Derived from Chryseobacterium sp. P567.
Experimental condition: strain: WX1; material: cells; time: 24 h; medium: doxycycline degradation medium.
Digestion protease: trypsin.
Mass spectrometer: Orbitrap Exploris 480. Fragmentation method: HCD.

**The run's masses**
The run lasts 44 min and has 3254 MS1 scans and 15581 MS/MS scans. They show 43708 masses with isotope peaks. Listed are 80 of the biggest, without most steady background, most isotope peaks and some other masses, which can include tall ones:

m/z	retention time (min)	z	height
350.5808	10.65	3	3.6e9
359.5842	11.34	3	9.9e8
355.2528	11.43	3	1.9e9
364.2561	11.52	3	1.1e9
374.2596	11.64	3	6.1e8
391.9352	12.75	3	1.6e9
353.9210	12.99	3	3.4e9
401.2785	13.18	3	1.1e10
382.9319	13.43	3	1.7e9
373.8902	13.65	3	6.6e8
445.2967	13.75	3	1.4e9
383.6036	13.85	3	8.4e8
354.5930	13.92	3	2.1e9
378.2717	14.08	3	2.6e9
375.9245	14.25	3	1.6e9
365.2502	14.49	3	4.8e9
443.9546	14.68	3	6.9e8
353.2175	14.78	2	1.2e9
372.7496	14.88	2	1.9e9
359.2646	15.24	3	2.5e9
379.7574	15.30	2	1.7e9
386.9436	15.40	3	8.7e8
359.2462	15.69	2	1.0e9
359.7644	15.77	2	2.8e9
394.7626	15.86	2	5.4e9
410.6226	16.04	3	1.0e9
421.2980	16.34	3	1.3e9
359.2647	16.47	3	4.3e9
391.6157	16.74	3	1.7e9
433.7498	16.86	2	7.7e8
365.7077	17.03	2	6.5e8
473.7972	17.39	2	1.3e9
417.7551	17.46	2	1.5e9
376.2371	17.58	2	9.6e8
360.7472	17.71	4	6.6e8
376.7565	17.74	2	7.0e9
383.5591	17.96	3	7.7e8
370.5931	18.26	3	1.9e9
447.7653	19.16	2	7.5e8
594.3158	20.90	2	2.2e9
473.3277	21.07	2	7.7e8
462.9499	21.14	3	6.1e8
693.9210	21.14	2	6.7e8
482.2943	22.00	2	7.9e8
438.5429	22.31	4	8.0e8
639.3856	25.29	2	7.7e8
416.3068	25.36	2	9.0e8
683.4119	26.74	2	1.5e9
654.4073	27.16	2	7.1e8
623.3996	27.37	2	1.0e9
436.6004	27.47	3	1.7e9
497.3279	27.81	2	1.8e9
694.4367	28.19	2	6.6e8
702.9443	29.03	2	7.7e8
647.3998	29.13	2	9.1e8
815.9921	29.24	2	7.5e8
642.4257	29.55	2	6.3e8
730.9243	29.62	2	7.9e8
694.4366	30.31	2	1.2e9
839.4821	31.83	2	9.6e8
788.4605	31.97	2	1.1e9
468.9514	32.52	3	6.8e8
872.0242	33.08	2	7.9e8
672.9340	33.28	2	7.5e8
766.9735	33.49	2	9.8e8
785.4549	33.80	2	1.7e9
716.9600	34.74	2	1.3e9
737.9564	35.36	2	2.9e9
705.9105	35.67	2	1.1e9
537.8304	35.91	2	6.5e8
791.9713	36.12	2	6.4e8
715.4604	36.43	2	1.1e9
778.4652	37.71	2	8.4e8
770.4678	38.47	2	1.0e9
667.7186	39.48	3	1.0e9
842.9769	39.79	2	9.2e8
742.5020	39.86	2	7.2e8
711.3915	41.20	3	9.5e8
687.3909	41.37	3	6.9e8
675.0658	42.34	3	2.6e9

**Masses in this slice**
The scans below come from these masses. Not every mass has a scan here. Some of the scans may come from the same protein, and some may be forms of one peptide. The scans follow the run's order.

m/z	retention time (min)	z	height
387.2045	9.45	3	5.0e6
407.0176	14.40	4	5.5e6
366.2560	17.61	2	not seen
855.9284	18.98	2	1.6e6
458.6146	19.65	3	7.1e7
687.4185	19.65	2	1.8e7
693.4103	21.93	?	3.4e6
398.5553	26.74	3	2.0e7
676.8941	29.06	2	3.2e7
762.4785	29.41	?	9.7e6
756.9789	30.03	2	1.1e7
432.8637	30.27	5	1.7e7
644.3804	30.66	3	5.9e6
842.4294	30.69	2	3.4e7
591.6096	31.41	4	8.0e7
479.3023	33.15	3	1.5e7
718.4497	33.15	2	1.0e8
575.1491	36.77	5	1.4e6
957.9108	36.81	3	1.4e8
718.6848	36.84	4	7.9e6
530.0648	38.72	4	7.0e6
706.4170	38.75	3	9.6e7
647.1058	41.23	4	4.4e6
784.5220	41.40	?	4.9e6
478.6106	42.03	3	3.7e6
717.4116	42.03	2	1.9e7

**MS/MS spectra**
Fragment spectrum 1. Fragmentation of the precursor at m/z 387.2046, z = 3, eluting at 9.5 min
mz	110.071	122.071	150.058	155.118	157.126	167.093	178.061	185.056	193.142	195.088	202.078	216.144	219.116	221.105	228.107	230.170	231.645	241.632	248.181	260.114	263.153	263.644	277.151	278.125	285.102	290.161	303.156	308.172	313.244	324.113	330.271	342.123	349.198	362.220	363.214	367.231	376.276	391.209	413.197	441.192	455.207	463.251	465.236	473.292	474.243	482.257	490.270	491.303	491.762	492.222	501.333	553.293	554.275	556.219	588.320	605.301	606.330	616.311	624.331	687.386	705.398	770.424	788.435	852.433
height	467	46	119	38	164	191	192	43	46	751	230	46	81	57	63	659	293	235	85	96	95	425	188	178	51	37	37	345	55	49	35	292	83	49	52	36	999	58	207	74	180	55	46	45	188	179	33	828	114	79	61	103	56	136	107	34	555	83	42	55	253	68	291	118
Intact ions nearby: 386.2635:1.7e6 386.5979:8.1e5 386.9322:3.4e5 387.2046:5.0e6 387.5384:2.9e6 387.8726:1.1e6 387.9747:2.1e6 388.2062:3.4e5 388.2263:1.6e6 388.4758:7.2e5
Best match: LGHM(ox)VDDK(tmt)
Assignment confidence: 99%
From: DNA-directed RNA polymerase subunit beta (rpoB, A0A411DI75, Chryseobacterium indologenes)
Labelled peaks: 110.07 imm(H), 228.11 b4++, 230.17 cleaved tag, 290.16 b3-H2O+, 308.17 b3+, 342.12 internal GHM(ox), 376.28 y1+, 391.21 b4-CH4SO+, 441.19 internal GHM(ox)V, 455.21 b4+, 473.29 y2-H2O+, 491.30 y2+, 554.28 b5+, 588.32 y3-H2O+, 605.30 b6-CH4SO+, 606.33 y3+, 687.39 y4-H2O+, 705.40 y4+, 788.44 y5-CH4SO+, 852.43 y5+

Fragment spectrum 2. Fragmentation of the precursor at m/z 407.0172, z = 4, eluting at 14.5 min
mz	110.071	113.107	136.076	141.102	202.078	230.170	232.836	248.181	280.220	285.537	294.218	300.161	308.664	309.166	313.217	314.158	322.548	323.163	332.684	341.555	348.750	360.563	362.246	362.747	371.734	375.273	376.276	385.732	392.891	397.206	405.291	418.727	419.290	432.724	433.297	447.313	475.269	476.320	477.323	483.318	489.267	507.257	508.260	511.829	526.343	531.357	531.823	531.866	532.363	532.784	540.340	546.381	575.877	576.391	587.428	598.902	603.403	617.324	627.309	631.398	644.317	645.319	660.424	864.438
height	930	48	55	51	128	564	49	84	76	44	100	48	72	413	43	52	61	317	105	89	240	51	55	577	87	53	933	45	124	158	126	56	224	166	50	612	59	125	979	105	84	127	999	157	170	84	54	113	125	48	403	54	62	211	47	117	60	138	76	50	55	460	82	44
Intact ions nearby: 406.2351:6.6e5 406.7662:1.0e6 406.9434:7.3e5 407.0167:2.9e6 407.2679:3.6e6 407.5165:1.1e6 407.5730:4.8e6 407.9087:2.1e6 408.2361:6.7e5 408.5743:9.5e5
Best match: (tmt)-K(tmt)HLQGGVAK(tmt)
Assignment confidence: 99%
From: Small ribosomal subunit protein bS16 (rpsP, A0A411DJU2, Chryseobacterium indologenes)
Labelled peaks: 110.07 imm(H), 230.17 cleaved tag, 294.22 b1++, 322.55 b4+++, 341.56 b5+++, 360.56 b6+++, 362.75 b2++, 376.28 y1+, 419.29 b3++, 447.31 y2+, 483.32 b4++, 511.83 b5++, 531.82 b6-NH3++, 540.34 b6++, 546.38 y3+, 587.43 b1+, 603.40 y4+, 660.42 y5+

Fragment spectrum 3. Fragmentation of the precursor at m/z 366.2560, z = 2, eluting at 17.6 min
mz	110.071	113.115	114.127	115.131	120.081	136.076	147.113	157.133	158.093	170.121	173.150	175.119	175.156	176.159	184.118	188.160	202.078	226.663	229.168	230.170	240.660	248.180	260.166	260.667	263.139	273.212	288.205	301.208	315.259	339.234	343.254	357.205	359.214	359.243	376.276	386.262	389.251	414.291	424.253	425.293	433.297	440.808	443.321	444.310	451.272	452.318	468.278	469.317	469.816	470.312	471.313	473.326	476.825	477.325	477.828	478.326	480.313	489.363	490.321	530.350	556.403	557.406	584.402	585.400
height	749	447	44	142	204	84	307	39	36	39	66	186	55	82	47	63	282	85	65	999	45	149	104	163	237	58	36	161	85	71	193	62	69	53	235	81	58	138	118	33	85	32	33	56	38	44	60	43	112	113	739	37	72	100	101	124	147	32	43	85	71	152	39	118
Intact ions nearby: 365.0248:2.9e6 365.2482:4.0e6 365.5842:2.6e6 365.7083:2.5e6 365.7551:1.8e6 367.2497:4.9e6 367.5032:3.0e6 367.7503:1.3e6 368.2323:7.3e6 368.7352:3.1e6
Best match: not identified

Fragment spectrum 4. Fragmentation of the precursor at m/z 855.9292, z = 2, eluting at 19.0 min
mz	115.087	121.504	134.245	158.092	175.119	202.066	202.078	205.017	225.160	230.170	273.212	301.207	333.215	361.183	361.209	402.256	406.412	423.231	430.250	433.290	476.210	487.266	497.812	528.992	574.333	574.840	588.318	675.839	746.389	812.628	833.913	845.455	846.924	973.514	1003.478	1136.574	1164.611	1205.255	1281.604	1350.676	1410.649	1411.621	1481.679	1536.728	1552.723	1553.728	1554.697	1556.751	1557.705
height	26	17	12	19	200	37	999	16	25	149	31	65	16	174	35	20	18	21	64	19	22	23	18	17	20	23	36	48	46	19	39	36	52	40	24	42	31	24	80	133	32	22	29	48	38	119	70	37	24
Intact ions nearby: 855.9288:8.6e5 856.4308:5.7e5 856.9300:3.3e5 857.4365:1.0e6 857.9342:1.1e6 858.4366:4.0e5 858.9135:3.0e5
Best match: (tmt)-AEGTGTVQYVDADR
Assignment confidence: 99%
From: DNA-directed RNA polymerase subunit beta (rpoB, A0A411DI75, Chryseobacterium indologenes)
Labelled peaks: 158.09 y1-NH3+, 175.12 y1+, 230.17 cleaved tag, 273.21 a1+, 301.21 b1+, 361.18 y3+, 402.26 a2+, 430.25 b2+, 476.21 y4+, 487.27 b3+, 588.32 b4+, 746.39 b6+, 845.46 b7+, 846.92 p-H2O++, 973.51 b8+, 1136.57 b9+, 1281.60 y12+, 1350.68 b11+, 1410.65 y13+, 1536.73 b13+

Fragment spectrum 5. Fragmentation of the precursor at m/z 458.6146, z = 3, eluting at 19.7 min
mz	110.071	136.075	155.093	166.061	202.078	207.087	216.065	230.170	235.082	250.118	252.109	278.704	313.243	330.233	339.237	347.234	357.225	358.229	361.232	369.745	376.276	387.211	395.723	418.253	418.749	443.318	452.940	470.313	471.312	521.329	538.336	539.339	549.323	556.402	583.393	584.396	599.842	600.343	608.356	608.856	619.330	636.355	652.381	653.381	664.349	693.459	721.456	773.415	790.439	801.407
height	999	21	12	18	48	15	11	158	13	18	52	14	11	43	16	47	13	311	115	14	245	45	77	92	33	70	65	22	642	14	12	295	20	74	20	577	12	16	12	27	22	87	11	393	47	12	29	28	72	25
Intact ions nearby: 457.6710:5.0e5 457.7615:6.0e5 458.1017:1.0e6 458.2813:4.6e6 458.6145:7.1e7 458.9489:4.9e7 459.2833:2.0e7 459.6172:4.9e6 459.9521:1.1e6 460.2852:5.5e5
Best match: (tmt)-QLIHNYK(tmt)
Assignment confidence: 99%
From: DNA-directed RNA polymerase subunit beta (rpoB, A0A411DI75, Chryseobacterium indologenes)
Labelled peaks: 110.07 imm(H), 136.08 imm(Y), 230.17 cleaved tag, 252.11 internal HN, 330.23 a1+, 358.23 b1+, 361.23 b4++, 376.28 y1+, 387.21 y4-NH3++, 395.72 y4++, 418.25 b5++, 443.32 a2+, 452.94 p-NH3+++, 471.31 b2+, 521.33 y2-H2O+, 539.34 y2+, 556.40 a3+, 584.40 b3+, 636.36 y3-NH3+, 653.38 y3+, 693.46 a4+, 721.46 b4+, 773.42 y4-NH3+, 790.44 y4+

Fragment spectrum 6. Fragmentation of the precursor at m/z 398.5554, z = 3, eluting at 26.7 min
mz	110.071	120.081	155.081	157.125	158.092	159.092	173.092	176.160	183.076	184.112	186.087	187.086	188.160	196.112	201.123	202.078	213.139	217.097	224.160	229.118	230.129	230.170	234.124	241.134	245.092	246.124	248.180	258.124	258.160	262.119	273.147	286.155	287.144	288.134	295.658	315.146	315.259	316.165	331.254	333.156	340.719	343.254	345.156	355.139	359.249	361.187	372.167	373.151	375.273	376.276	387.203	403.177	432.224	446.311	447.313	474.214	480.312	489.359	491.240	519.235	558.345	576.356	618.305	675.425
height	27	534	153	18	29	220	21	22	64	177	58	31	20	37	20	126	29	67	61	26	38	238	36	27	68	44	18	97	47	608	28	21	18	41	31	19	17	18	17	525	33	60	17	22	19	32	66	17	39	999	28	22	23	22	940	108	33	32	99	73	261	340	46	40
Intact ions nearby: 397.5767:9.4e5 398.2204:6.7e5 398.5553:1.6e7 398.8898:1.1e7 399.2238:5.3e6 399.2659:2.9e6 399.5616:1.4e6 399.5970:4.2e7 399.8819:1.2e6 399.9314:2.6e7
Best match: FNAWVEAK(tmt)
Assignment confidence: 99%
From: Small ribosomal subunit protein bS16 (rpsP, A0A411DJU2, Chryseobacterium indologenes)
Labelled peaks: 120.08 imm(F), 158.09 internal NA-CO, 159.09 imm(W), 186.09 internal NA, 201.12 internal VE-CO, 224.16 y2++, 229.12 internal VE, 230.13 internal AW-CO, 230.17 cleaved tag, 234.12 a2+, 245.09 b2-NH3+, 258.12 internal AW, 258.16 internal WV-CO, 262.12 b2+, 286.16 internal WV, 315.15 b3-H2O+, 333.16 b3+, 359.25 y1-NH3+, 372.17 internal NAW, 376.28 y1+, 447.31 y2+, 491.24 a4+, 519.24 b4+, 558.35 y3-H2O+, 576.36 y3+, 618.31 b5+, 675.43 y4+

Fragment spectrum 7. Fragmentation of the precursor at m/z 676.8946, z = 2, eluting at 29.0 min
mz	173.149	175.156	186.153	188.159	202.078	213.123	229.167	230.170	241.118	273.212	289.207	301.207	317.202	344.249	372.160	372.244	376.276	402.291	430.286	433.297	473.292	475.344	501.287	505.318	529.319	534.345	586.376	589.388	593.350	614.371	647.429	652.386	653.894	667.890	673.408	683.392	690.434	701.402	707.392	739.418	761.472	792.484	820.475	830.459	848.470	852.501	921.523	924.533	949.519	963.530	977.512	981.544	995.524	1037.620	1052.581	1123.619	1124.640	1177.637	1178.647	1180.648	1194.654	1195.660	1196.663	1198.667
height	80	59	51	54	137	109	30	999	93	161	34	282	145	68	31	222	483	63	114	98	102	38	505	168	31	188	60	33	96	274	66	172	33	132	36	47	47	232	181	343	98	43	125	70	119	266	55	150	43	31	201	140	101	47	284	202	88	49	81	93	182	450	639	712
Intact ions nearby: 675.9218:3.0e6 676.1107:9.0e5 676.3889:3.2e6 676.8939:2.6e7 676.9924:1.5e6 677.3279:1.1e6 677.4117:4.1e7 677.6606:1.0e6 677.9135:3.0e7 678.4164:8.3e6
Best match: (tmt)-AAELSFEK(tmt)
Assignment confidence: 99%
From: OsmC family peroxiredoxin (EU348_11915, A0A411DNA5, Chryseobacterium indologenes)
Labelled peaks: 230.17 cleaved tag, 273.21 a1+, 301.21 b1+, 344.25 a2+, 372.24 b2+, 376.28 y1+, 473.29 a3+, 501.29 b3+, 505.32 y2+, 586.38 a4+, 614.37 b4+, 652.39 y3+, 667.89 p-H2O++, 673.41 a5+, 683.39 b5-H2O+, 701.40 b5+, 739.42 y4+, 820.48 a6+, 830.46 b6-H2O+, 848.47 b6+, 852.50 y5+, 949.52 a7+, 963.53 y6-H2O+, 977.51 b7+, 981.54 y6+, 1052.58 y7+

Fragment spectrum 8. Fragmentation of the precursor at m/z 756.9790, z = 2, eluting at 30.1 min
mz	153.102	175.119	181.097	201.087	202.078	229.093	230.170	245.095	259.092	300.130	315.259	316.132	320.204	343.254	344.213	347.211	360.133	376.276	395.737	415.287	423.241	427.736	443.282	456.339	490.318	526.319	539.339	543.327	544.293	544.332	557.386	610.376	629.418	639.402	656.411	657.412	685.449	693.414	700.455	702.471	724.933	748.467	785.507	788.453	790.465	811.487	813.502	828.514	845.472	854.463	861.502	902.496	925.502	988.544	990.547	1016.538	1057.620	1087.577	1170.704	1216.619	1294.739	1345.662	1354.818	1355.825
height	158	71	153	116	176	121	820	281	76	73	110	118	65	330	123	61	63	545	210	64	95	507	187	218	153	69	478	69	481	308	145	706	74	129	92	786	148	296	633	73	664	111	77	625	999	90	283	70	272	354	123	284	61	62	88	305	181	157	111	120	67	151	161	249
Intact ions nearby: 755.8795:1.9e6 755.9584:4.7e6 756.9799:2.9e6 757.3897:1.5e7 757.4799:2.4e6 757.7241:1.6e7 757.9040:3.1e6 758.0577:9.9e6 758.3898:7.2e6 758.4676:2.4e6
Best match: (tmt)-LITQQPLGGK(tmt)
Assignment confidence: 99%
From: DNA-directed RNA polymerase subunit beta (rpoB, A0A411DI75, Chryseobacterium indologenes)
Labelled peaks: 230.17 cleaved tag, 315.26 a1+, 343.25 b1+, 376.28 y1+, 415.29 y2-H2O+, 456.34 b2+, 490.32 y3+, 557.39 b3+, 685.45 b4+, 700.46 y5+, 748.47 p-NH3++, 785.51 a5+, 811.49 y6-NH3+, 813.50 b5+, 828.51 y6+, 1057.62 y8+, 1170.70 y9+

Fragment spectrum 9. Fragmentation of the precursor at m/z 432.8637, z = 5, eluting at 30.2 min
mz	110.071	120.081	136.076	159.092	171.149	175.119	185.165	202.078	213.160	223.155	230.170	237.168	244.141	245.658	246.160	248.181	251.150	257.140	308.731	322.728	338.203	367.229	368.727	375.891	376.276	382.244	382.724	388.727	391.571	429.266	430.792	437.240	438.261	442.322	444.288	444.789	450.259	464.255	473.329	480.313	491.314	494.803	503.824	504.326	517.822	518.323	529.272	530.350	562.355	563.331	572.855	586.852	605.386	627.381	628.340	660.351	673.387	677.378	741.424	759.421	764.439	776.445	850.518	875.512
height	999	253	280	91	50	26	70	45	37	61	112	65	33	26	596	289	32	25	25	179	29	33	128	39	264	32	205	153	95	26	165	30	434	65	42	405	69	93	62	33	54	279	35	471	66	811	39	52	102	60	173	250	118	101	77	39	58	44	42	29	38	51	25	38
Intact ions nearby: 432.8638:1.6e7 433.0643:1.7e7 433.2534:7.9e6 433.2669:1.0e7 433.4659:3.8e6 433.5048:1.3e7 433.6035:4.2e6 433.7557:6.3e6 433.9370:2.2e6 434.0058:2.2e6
Best match: (tmt)-GK(tmt)PFFHIVVADSRAR at M+2
Assignment confidence: 75%
From: Small ribosomal subunit protein bS16 (rpsP, A0A411DJU2, Chryseobacterium indologenes), if the peptide is right
Labelled peaks: 110.07 imm(H), 120.08 imm(F), 175.12 y1+, 185.17 internal IV-CO, 213.16 internal IV, 223.16 internal HI-CO, 230.17 cleaved tag, 244.14 internal SR, 251.15 internal HI, 322.73 b2++, 391.57 b6+++, 429.27 b7+++, 444.79 b4++, 518.32 b5++, 586.85 b6++

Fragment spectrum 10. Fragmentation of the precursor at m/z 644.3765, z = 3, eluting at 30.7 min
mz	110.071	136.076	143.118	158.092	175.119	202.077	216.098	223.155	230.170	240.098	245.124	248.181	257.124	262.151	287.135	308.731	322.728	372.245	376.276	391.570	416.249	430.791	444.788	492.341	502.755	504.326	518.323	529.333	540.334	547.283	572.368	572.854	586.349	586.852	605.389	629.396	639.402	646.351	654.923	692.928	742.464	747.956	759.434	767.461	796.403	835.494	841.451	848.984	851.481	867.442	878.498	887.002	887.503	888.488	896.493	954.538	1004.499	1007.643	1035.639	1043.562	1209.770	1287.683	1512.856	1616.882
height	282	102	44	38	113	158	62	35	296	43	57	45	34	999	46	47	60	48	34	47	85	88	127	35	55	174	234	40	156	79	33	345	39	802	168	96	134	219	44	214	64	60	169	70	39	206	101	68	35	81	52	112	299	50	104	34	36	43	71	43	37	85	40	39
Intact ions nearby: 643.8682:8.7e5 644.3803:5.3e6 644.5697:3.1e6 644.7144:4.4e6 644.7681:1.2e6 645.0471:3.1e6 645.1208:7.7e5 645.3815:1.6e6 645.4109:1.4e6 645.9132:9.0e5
Best match: (tmt)-GK(tmt)PFFHIVVADSR
Assignment confidence: 90%
From: Small ribosomal subunit protein bS16 (rpsP, A0A411DJU2, Chryseobacterium indologenes)
Labelled peaks: 110.07 imm(H), 158.09 y1-NH3+, 175.12 y1+, 216.10 y4-NH3++, 230.17 cleaved tag, 245.12 y2-NH3+, 262.15 y2+, 322.73 b2++, 444.79 b4++, 518.32 b5++, 547.28 y5+, 586.85 b6++, 646.35 y6+, 692.93 b8++, 742.46 b9++, 759.43 y7+, 835.49 b11++, 896.49 y8+, 1007.64 a5+, 1035.64 b5+, 1043.56 y9+, 1287.68 y11+

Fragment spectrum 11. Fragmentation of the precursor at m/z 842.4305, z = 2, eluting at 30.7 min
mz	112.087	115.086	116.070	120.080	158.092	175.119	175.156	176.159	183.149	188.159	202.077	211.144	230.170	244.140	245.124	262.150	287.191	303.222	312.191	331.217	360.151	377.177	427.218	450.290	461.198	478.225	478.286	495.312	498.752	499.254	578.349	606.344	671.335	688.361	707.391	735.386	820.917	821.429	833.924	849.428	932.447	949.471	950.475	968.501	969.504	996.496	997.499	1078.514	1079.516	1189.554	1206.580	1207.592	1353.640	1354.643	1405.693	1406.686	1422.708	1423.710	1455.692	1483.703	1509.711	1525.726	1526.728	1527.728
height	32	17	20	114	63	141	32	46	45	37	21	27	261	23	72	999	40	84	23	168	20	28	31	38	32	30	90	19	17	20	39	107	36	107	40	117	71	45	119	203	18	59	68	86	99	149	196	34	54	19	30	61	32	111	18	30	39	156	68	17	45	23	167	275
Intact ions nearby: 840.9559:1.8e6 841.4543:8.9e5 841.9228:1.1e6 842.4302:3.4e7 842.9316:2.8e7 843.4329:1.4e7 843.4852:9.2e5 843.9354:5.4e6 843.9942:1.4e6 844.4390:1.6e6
Best match: (tmt)-TFQENFPITDSR
Assignment confidence: 99%
From: DNA-directed RNA polymerase subunit beta (rpoB, A0A411DI75, Chryseobacterium indologenes)
Labelled peaks: 112.09 imm(R-NH3), 120.08 imm(F), 158.09 y1-NH3+, 175.12 y1+, 183.15 internal PI-CO, 211.14 internal PI, 230.17 cleaved tag, 244.14 y2-H2O+, 245.12 y2-NH3+, 262.15 y2+, 303.22 a1+, 312.19 internal PIT, 331.22 b1+, 360.15 y3-NH3+, 377.18 y3+, 427.22 internal PITD, 450.29 a2+, 461.20 y4-NH3+, 478.23 y4+, 478.29 b2+, 578.35 a3+, 606.34 b3+, 671.34 y6-NH3+, 688.36 y6+, 707.39 a4+, 735.39 b4+, 821.43 a5+, 833.92 p-NH3++, 849.43 b5+, 932.45 y8-NH3+, 949.47 y8+, 950.48 y8+ isotope, 968.50 a6+, 969.50 a6+ isotope, 996.50 b6+, 1078.51 y9+, 1189.55 y10-NH3+, 1206.58 y10+, 1353.64 y11+, 1405.69 b10-NH3+, 1406.69 b10-NH3+ isotope, 1422.71 b10+

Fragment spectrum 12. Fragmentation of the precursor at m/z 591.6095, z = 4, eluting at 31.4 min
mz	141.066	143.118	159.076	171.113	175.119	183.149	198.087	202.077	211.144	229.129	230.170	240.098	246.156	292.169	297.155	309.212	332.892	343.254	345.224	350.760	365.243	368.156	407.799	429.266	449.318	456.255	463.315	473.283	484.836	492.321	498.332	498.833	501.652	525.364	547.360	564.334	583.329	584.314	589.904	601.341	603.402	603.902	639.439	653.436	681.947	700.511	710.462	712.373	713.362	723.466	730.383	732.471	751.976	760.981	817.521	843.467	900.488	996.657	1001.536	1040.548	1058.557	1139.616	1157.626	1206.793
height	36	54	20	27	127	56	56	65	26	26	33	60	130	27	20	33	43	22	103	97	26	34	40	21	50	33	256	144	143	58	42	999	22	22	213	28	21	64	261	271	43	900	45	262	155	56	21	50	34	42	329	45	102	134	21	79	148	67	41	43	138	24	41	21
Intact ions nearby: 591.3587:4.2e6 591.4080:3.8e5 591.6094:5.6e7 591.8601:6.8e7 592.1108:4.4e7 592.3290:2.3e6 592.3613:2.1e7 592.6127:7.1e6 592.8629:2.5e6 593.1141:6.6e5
Best match: (tmt)-LK(tmt)PQAPIVGTGLEQQVAR
Assignment confidence: 99%
From: DNA-directed RNA polymerase subunit beta (rpoB, A0A411DI75, Chryseobacterium indologenes)
Labelled peaks: 141.07 internal GT-H2O, 143.12 internal GL-CO, 159.08 internal GT, 171.11 internal GL, 175.12 y1+, 183.15 internal PI-CO, 211.14 internal PI, 229.13 y2-NH3+, 230.17 cleaved tag, 246.16 y2+, 297.16 internal PQA, 343.25 b1+, 345.22 y3+, 350.76 b2++, 456.26 y4-NH3+, 463.32 b4++, 473.28 y4+, 498.83 b5++, 547.36 b6++, 584.31 y5-NH3+, 601.34 y5+, 603.90 b7++, 653.44 b8++, 681.95 b9++, 700.51 b2+, 712.37 y6-H2O+, 713.36 y6-NH3+, 723.47 b10-H2O++, 730.38 y6+, 732.47 b10++, 751.98 b11-H2O++, 760.98 b11++, 817.52 b12++, 843.47 y7+, 900.49 y8+, 996.66 b5+, 1001.54 y9+, 1040.55 y10-H2O+, 1058.56 y10+, 1139.62 y11-H2O+, 1157.63 y11+, 1206.79 b7+

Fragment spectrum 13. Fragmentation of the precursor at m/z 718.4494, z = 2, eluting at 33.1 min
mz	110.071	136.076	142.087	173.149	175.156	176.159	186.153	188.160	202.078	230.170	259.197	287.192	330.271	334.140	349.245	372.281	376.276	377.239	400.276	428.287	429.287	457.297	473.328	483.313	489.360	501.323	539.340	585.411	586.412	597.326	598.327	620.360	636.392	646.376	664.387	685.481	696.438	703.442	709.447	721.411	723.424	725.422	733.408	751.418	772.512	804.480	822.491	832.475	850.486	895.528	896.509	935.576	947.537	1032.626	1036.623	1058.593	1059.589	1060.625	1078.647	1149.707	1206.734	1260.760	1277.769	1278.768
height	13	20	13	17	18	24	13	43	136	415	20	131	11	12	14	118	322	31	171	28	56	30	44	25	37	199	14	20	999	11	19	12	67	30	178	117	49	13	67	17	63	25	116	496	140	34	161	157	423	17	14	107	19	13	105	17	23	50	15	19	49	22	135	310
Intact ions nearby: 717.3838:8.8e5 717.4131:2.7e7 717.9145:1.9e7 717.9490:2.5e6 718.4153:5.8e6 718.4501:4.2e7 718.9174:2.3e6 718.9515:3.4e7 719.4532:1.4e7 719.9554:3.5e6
Best match: (tmt)-GLTYSVPLK(tmt)
Assignment confidence: 99%
From: DNA-directed RNA polymerase subunit beta (rpoB, A0A411DI75, Chryseobacterium indologenes)
Labelled peaks: 136.08 imm(Y), 230.17 cleaved tag, 259.20 a1+, 287.19 b1+, 372.28 a2+, 376.28 y1+, 400.28 b2+, 473.33 a3+, 483.31 b3-H2O+, 489.36 y2+, 501.32 b3+, 586.41 y3+, 636.39 a4+, 646.38 b4-H2O+, 664.39 b4+, 685.48 y4+, 709.45 p-H2O++, 723.42 a5+, 733.41 b5-H2O+, 751.42 b5+, 772.51 y5+, 822.49 a6+, 832.48 b6-H2O+, 850.49 b6+, 935.58 y6+, 947.54 b7+, 1032.63 a8+, 1036.62 y7+, 1060.63 b8+, 1149.71 y8+

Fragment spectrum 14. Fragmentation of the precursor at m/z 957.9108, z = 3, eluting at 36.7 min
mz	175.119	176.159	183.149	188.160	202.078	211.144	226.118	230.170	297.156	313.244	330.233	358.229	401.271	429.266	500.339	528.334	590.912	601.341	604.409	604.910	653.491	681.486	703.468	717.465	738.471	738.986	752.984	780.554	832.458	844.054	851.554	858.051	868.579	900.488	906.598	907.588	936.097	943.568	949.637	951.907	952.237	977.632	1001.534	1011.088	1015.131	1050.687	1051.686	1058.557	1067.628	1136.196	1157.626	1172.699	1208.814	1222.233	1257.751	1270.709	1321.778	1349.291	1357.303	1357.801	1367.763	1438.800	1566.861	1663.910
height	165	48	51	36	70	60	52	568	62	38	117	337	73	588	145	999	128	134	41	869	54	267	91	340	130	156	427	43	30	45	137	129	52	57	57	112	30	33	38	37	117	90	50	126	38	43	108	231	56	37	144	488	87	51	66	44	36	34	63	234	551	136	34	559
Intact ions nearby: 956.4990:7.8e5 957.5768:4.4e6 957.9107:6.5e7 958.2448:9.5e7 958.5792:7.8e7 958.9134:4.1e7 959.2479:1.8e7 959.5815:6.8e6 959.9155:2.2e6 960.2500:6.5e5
Relative to scan 12, the neutral mass is about 508.30 Da heavier. Shared peaks include scan 12's y1+, y5+, y8+, y9+, y10+ and y11+. Shifted by that mass, divided by the ion's charge: scan 12's b1+ to 851.55 (b6+ here), b2+ to 1208.81 (b7+ here), b2++ to 604.91 (b7++ here), b4++ to 717.47 (b9++ here), b5++ to 752.98 (b10++ here).
Best match: (tmt)-QAVPLLK(tmt)PQAPIVGTGLEQQVAR
Assignment confidence: 99%
From: DNA-directed RNA polymerase subunit beta (rpoB, A0A411DI75, Chryseobacterium indologenes)
Labelled peaks: 175.12 y1+, 183.15 internal PL-CO, 211.14 internal PL, 226.12 internal PQ, 230.17 cleaved tag, 297.16 internal PQA, 330.23 a1+, 358.23 b1+, 401.27 a2+, 429.27 b2+, 500.34 a3+, 528.33 b3+, 601.34 y5+, 604.91 b7++, 681.49 internal PLLK(tmt), 717.47 b9++, 738.47 b5+, 752.98 b10++, 832.46 y16++, 851.55 b6+, 858.05 b12++, 900.49 y8+, 906.60 internal PLLK(tmt)PQ, 907.59 b13++, 936.10 b14++, 951.91 p-H2O+++, 952.24 p-NH3+++, 1001.53 y9+, 1011.09 y17++, 1015.13 b16++, 1058.56 y10+, 1067.63 y18++, 1136.20 b18++, 1157.63 y11+, 1172.70 y20++, 1208.81 b7+, 1222.23 y21++, 1257.75 y22++, 1270.71 y12+, 1367.76 y13+, 1438.80 y14+, 1566.86 y15+, 1663.91 y16+

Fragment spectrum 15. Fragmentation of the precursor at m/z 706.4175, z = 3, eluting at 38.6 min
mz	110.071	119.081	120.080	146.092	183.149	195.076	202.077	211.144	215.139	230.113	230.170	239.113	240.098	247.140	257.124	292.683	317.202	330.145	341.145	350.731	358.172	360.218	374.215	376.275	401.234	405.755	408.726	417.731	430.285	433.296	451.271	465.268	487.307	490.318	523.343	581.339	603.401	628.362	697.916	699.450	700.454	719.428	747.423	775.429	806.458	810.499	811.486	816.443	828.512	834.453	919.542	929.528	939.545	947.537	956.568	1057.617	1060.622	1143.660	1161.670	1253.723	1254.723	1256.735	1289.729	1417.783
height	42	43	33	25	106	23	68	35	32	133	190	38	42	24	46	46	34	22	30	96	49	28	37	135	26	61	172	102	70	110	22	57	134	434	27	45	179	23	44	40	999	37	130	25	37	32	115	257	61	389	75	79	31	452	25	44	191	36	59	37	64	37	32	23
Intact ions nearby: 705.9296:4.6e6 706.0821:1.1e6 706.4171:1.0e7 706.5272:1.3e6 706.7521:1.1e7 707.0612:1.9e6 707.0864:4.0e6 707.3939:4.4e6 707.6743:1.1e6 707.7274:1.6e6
Against scan 8, this peptide measures about 604.29 Da heavier. The peaks in common include scan 8's y1+, y3+, y5+, y6+ and y8+. Moved by the same mass: that scan's b1+ to 947.54 (b7+ here), b2+ to 1060.62 (b8+ here), b3+ to 1161.67 (b9+ here), b4+ to 1289.73 (b10+ here), b5+ to 1417.78 (b11+ here).
Best match: (tmt)-SIGPYSLITQQPLGGK(tmt)
Assignment confidence: 99%
From: DNA-directed RNA polymerase subunit beta (rpoB, A0A411DI75, Chryseobacterium indologenes)
Labelled peaks: 183.15 internal PL-CO, 211.14 internal PL, 215.14 internal IT, 230.11 internal TQ, 230.17 cleaved tag, 257.12 internal QQ, 317.20 b1+, 350.73 y5++, 358.17 internal TQQ, 376.28 y1+, 430.29 b2+, 433.30 y2+, 487.31 b3+, 490.32 y3+, 603.40 y4+, 700.45 y5+, 719.43 a5+, 747.42 b5+, 806.46 a6+, 811.49 y6-NH3+, 816.44 b6-H2O+, 828.51 y6+, 834.45 b6+, 919.54 a7+, 929.53 b7-H2O+, 939.55 y7-NH3+, 947.54 b7+, 956.57 y7+, 1057.62 y8+, 1060.62 b8+, 1143.66 b9-H2O+, 1161.67 b9+, 1289.73 b10+, 1417.78 b11+

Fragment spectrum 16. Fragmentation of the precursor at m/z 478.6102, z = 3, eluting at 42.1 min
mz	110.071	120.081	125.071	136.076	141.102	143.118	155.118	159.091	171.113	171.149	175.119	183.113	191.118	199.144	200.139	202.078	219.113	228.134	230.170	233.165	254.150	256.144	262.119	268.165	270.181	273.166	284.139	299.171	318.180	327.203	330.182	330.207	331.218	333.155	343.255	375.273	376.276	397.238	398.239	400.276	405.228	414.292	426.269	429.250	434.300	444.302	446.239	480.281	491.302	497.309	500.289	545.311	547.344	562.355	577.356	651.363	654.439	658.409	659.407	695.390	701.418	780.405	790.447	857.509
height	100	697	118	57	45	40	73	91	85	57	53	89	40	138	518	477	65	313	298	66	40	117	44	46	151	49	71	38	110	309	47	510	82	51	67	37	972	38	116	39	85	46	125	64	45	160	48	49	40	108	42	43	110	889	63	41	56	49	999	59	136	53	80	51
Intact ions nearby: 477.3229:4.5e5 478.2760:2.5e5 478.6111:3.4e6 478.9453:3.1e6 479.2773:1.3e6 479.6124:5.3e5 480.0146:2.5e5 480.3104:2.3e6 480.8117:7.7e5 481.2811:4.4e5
Best match: NLVVAFMPWK(tmt)
Assignment confidence: 99%
From: DNA-directed RNA polymerase subunit beta (rpoB, A0A411DI75, Chryseobacterium indologenes)
Labelled peaks: 120.08 imm(F), 143.12 internal VA-CO, 159.09 imm(W), 171.11 internal VA, 171.15 internal VV-CO, 191.12 internal AF-CO, 199.14 internal VV, 200.14 a2+, 219.11 internal AF, 228.13 b2+, 230.17 cleaved tag, 256.14 internal PW-CO, 270.18 internal VVA, 273.17 y2-NH3++, 284.14 internal PW, 318.18 internal VAF, 327.20 b3+, 330.21 y3++, 376.28 y1+, 426.27 b4+, 480.28 b5-NH3+, 497.31 b5+, 562.36 y2+, 659.41 y3+, 790.45 y4+

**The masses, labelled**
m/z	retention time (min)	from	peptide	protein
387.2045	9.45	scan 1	LGHM(ox)VDDK(tmt)	rpoB
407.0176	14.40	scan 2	(tmt)-K(tmt)HLQGGVAK(tmt)	rpsP
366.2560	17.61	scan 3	unassigned	-
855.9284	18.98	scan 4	(tmt)-AEGTGTVQYVDADR	rpoB
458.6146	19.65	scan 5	(tmt)-QLIHNYK(tmt)	rpoB
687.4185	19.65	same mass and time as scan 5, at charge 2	(tmt)-QLIHNYK(tmt)	rpoB
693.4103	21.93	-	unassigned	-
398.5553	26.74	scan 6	FNAWVEAK(tmt)	rpsP
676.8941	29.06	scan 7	(tmt)-AAELSFEK(tmt)	OsmC family peroxiredoxin (A0A411DNA5)
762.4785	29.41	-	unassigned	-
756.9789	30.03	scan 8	(tmt)-LITQQPLGGK(tmt)	rpoB
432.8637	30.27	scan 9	(tmt)-GK(tmt)PFFHIVVADSRAR at M+2 (uncertain)	rpsP, if the peptide is right
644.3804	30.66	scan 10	(tmt)-GK(tmt)PFFHIVVADSR	rpsP
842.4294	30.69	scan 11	(tmt)-TFQENFPITDSR	rpoB
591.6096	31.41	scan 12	(tmt)-LK(tmt)PQAPIVGTGLEQQVAR	rpoB
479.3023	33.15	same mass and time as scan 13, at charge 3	(tmt)-GLTYSVPLK(tmt)	rpoB
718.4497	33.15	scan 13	(tmt)-GLTYSVPLK(tmt)	rpoB
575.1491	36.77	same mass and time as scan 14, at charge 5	(tmt)-QAVPLLK(tmt)PQAPIVGTGLEQQVAR	rpoB
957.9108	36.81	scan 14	(tmt)-QAVPLLK(tmt)PQAPIVGTGLEQQVAR	rpoB
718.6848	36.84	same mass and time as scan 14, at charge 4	(tmt)-QAVPLLK(tmt)PQAPIVGTGLEQQVAR	rpoB
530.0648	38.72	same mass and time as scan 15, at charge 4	(tmt)-SIGPYSLITQQPLGGK(tmt)	rpoB
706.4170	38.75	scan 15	(tmt)-SIGPYSLITQQPLGGK(tmt)	rpoB
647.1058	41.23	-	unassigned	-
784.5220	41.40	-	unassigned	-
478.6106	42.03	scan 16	NLVVAFMPWK(tmt)	rpoB
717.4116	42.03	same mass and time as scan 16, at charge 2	NLVVAFMPWK(tmt)	rpoB

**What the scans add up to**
- Scans 1, 4, 5, 8, 11, 12, 13, 14, 15 and 16: 10 peptides of DNA-directed RNA polymerase subunit beta (rpoB, A0A411DI75, Chryseobacterium indologenes). These scans cover residues 57-68, 94-102, 653-675, 683-696, 767-776, 999-1005, 1167-1174 and 1179-1194 of its 1273 residues.
- Scans 2, 6 and 10: 3 peptides of Small ribosomal subunit protein bS16 (rpsP, A0A411DJU2, Chryseobacterium indologenes). These scans cover residues 14-26, 83-91 and 103-110 of its 188 residues. Scan 9 may belong here too.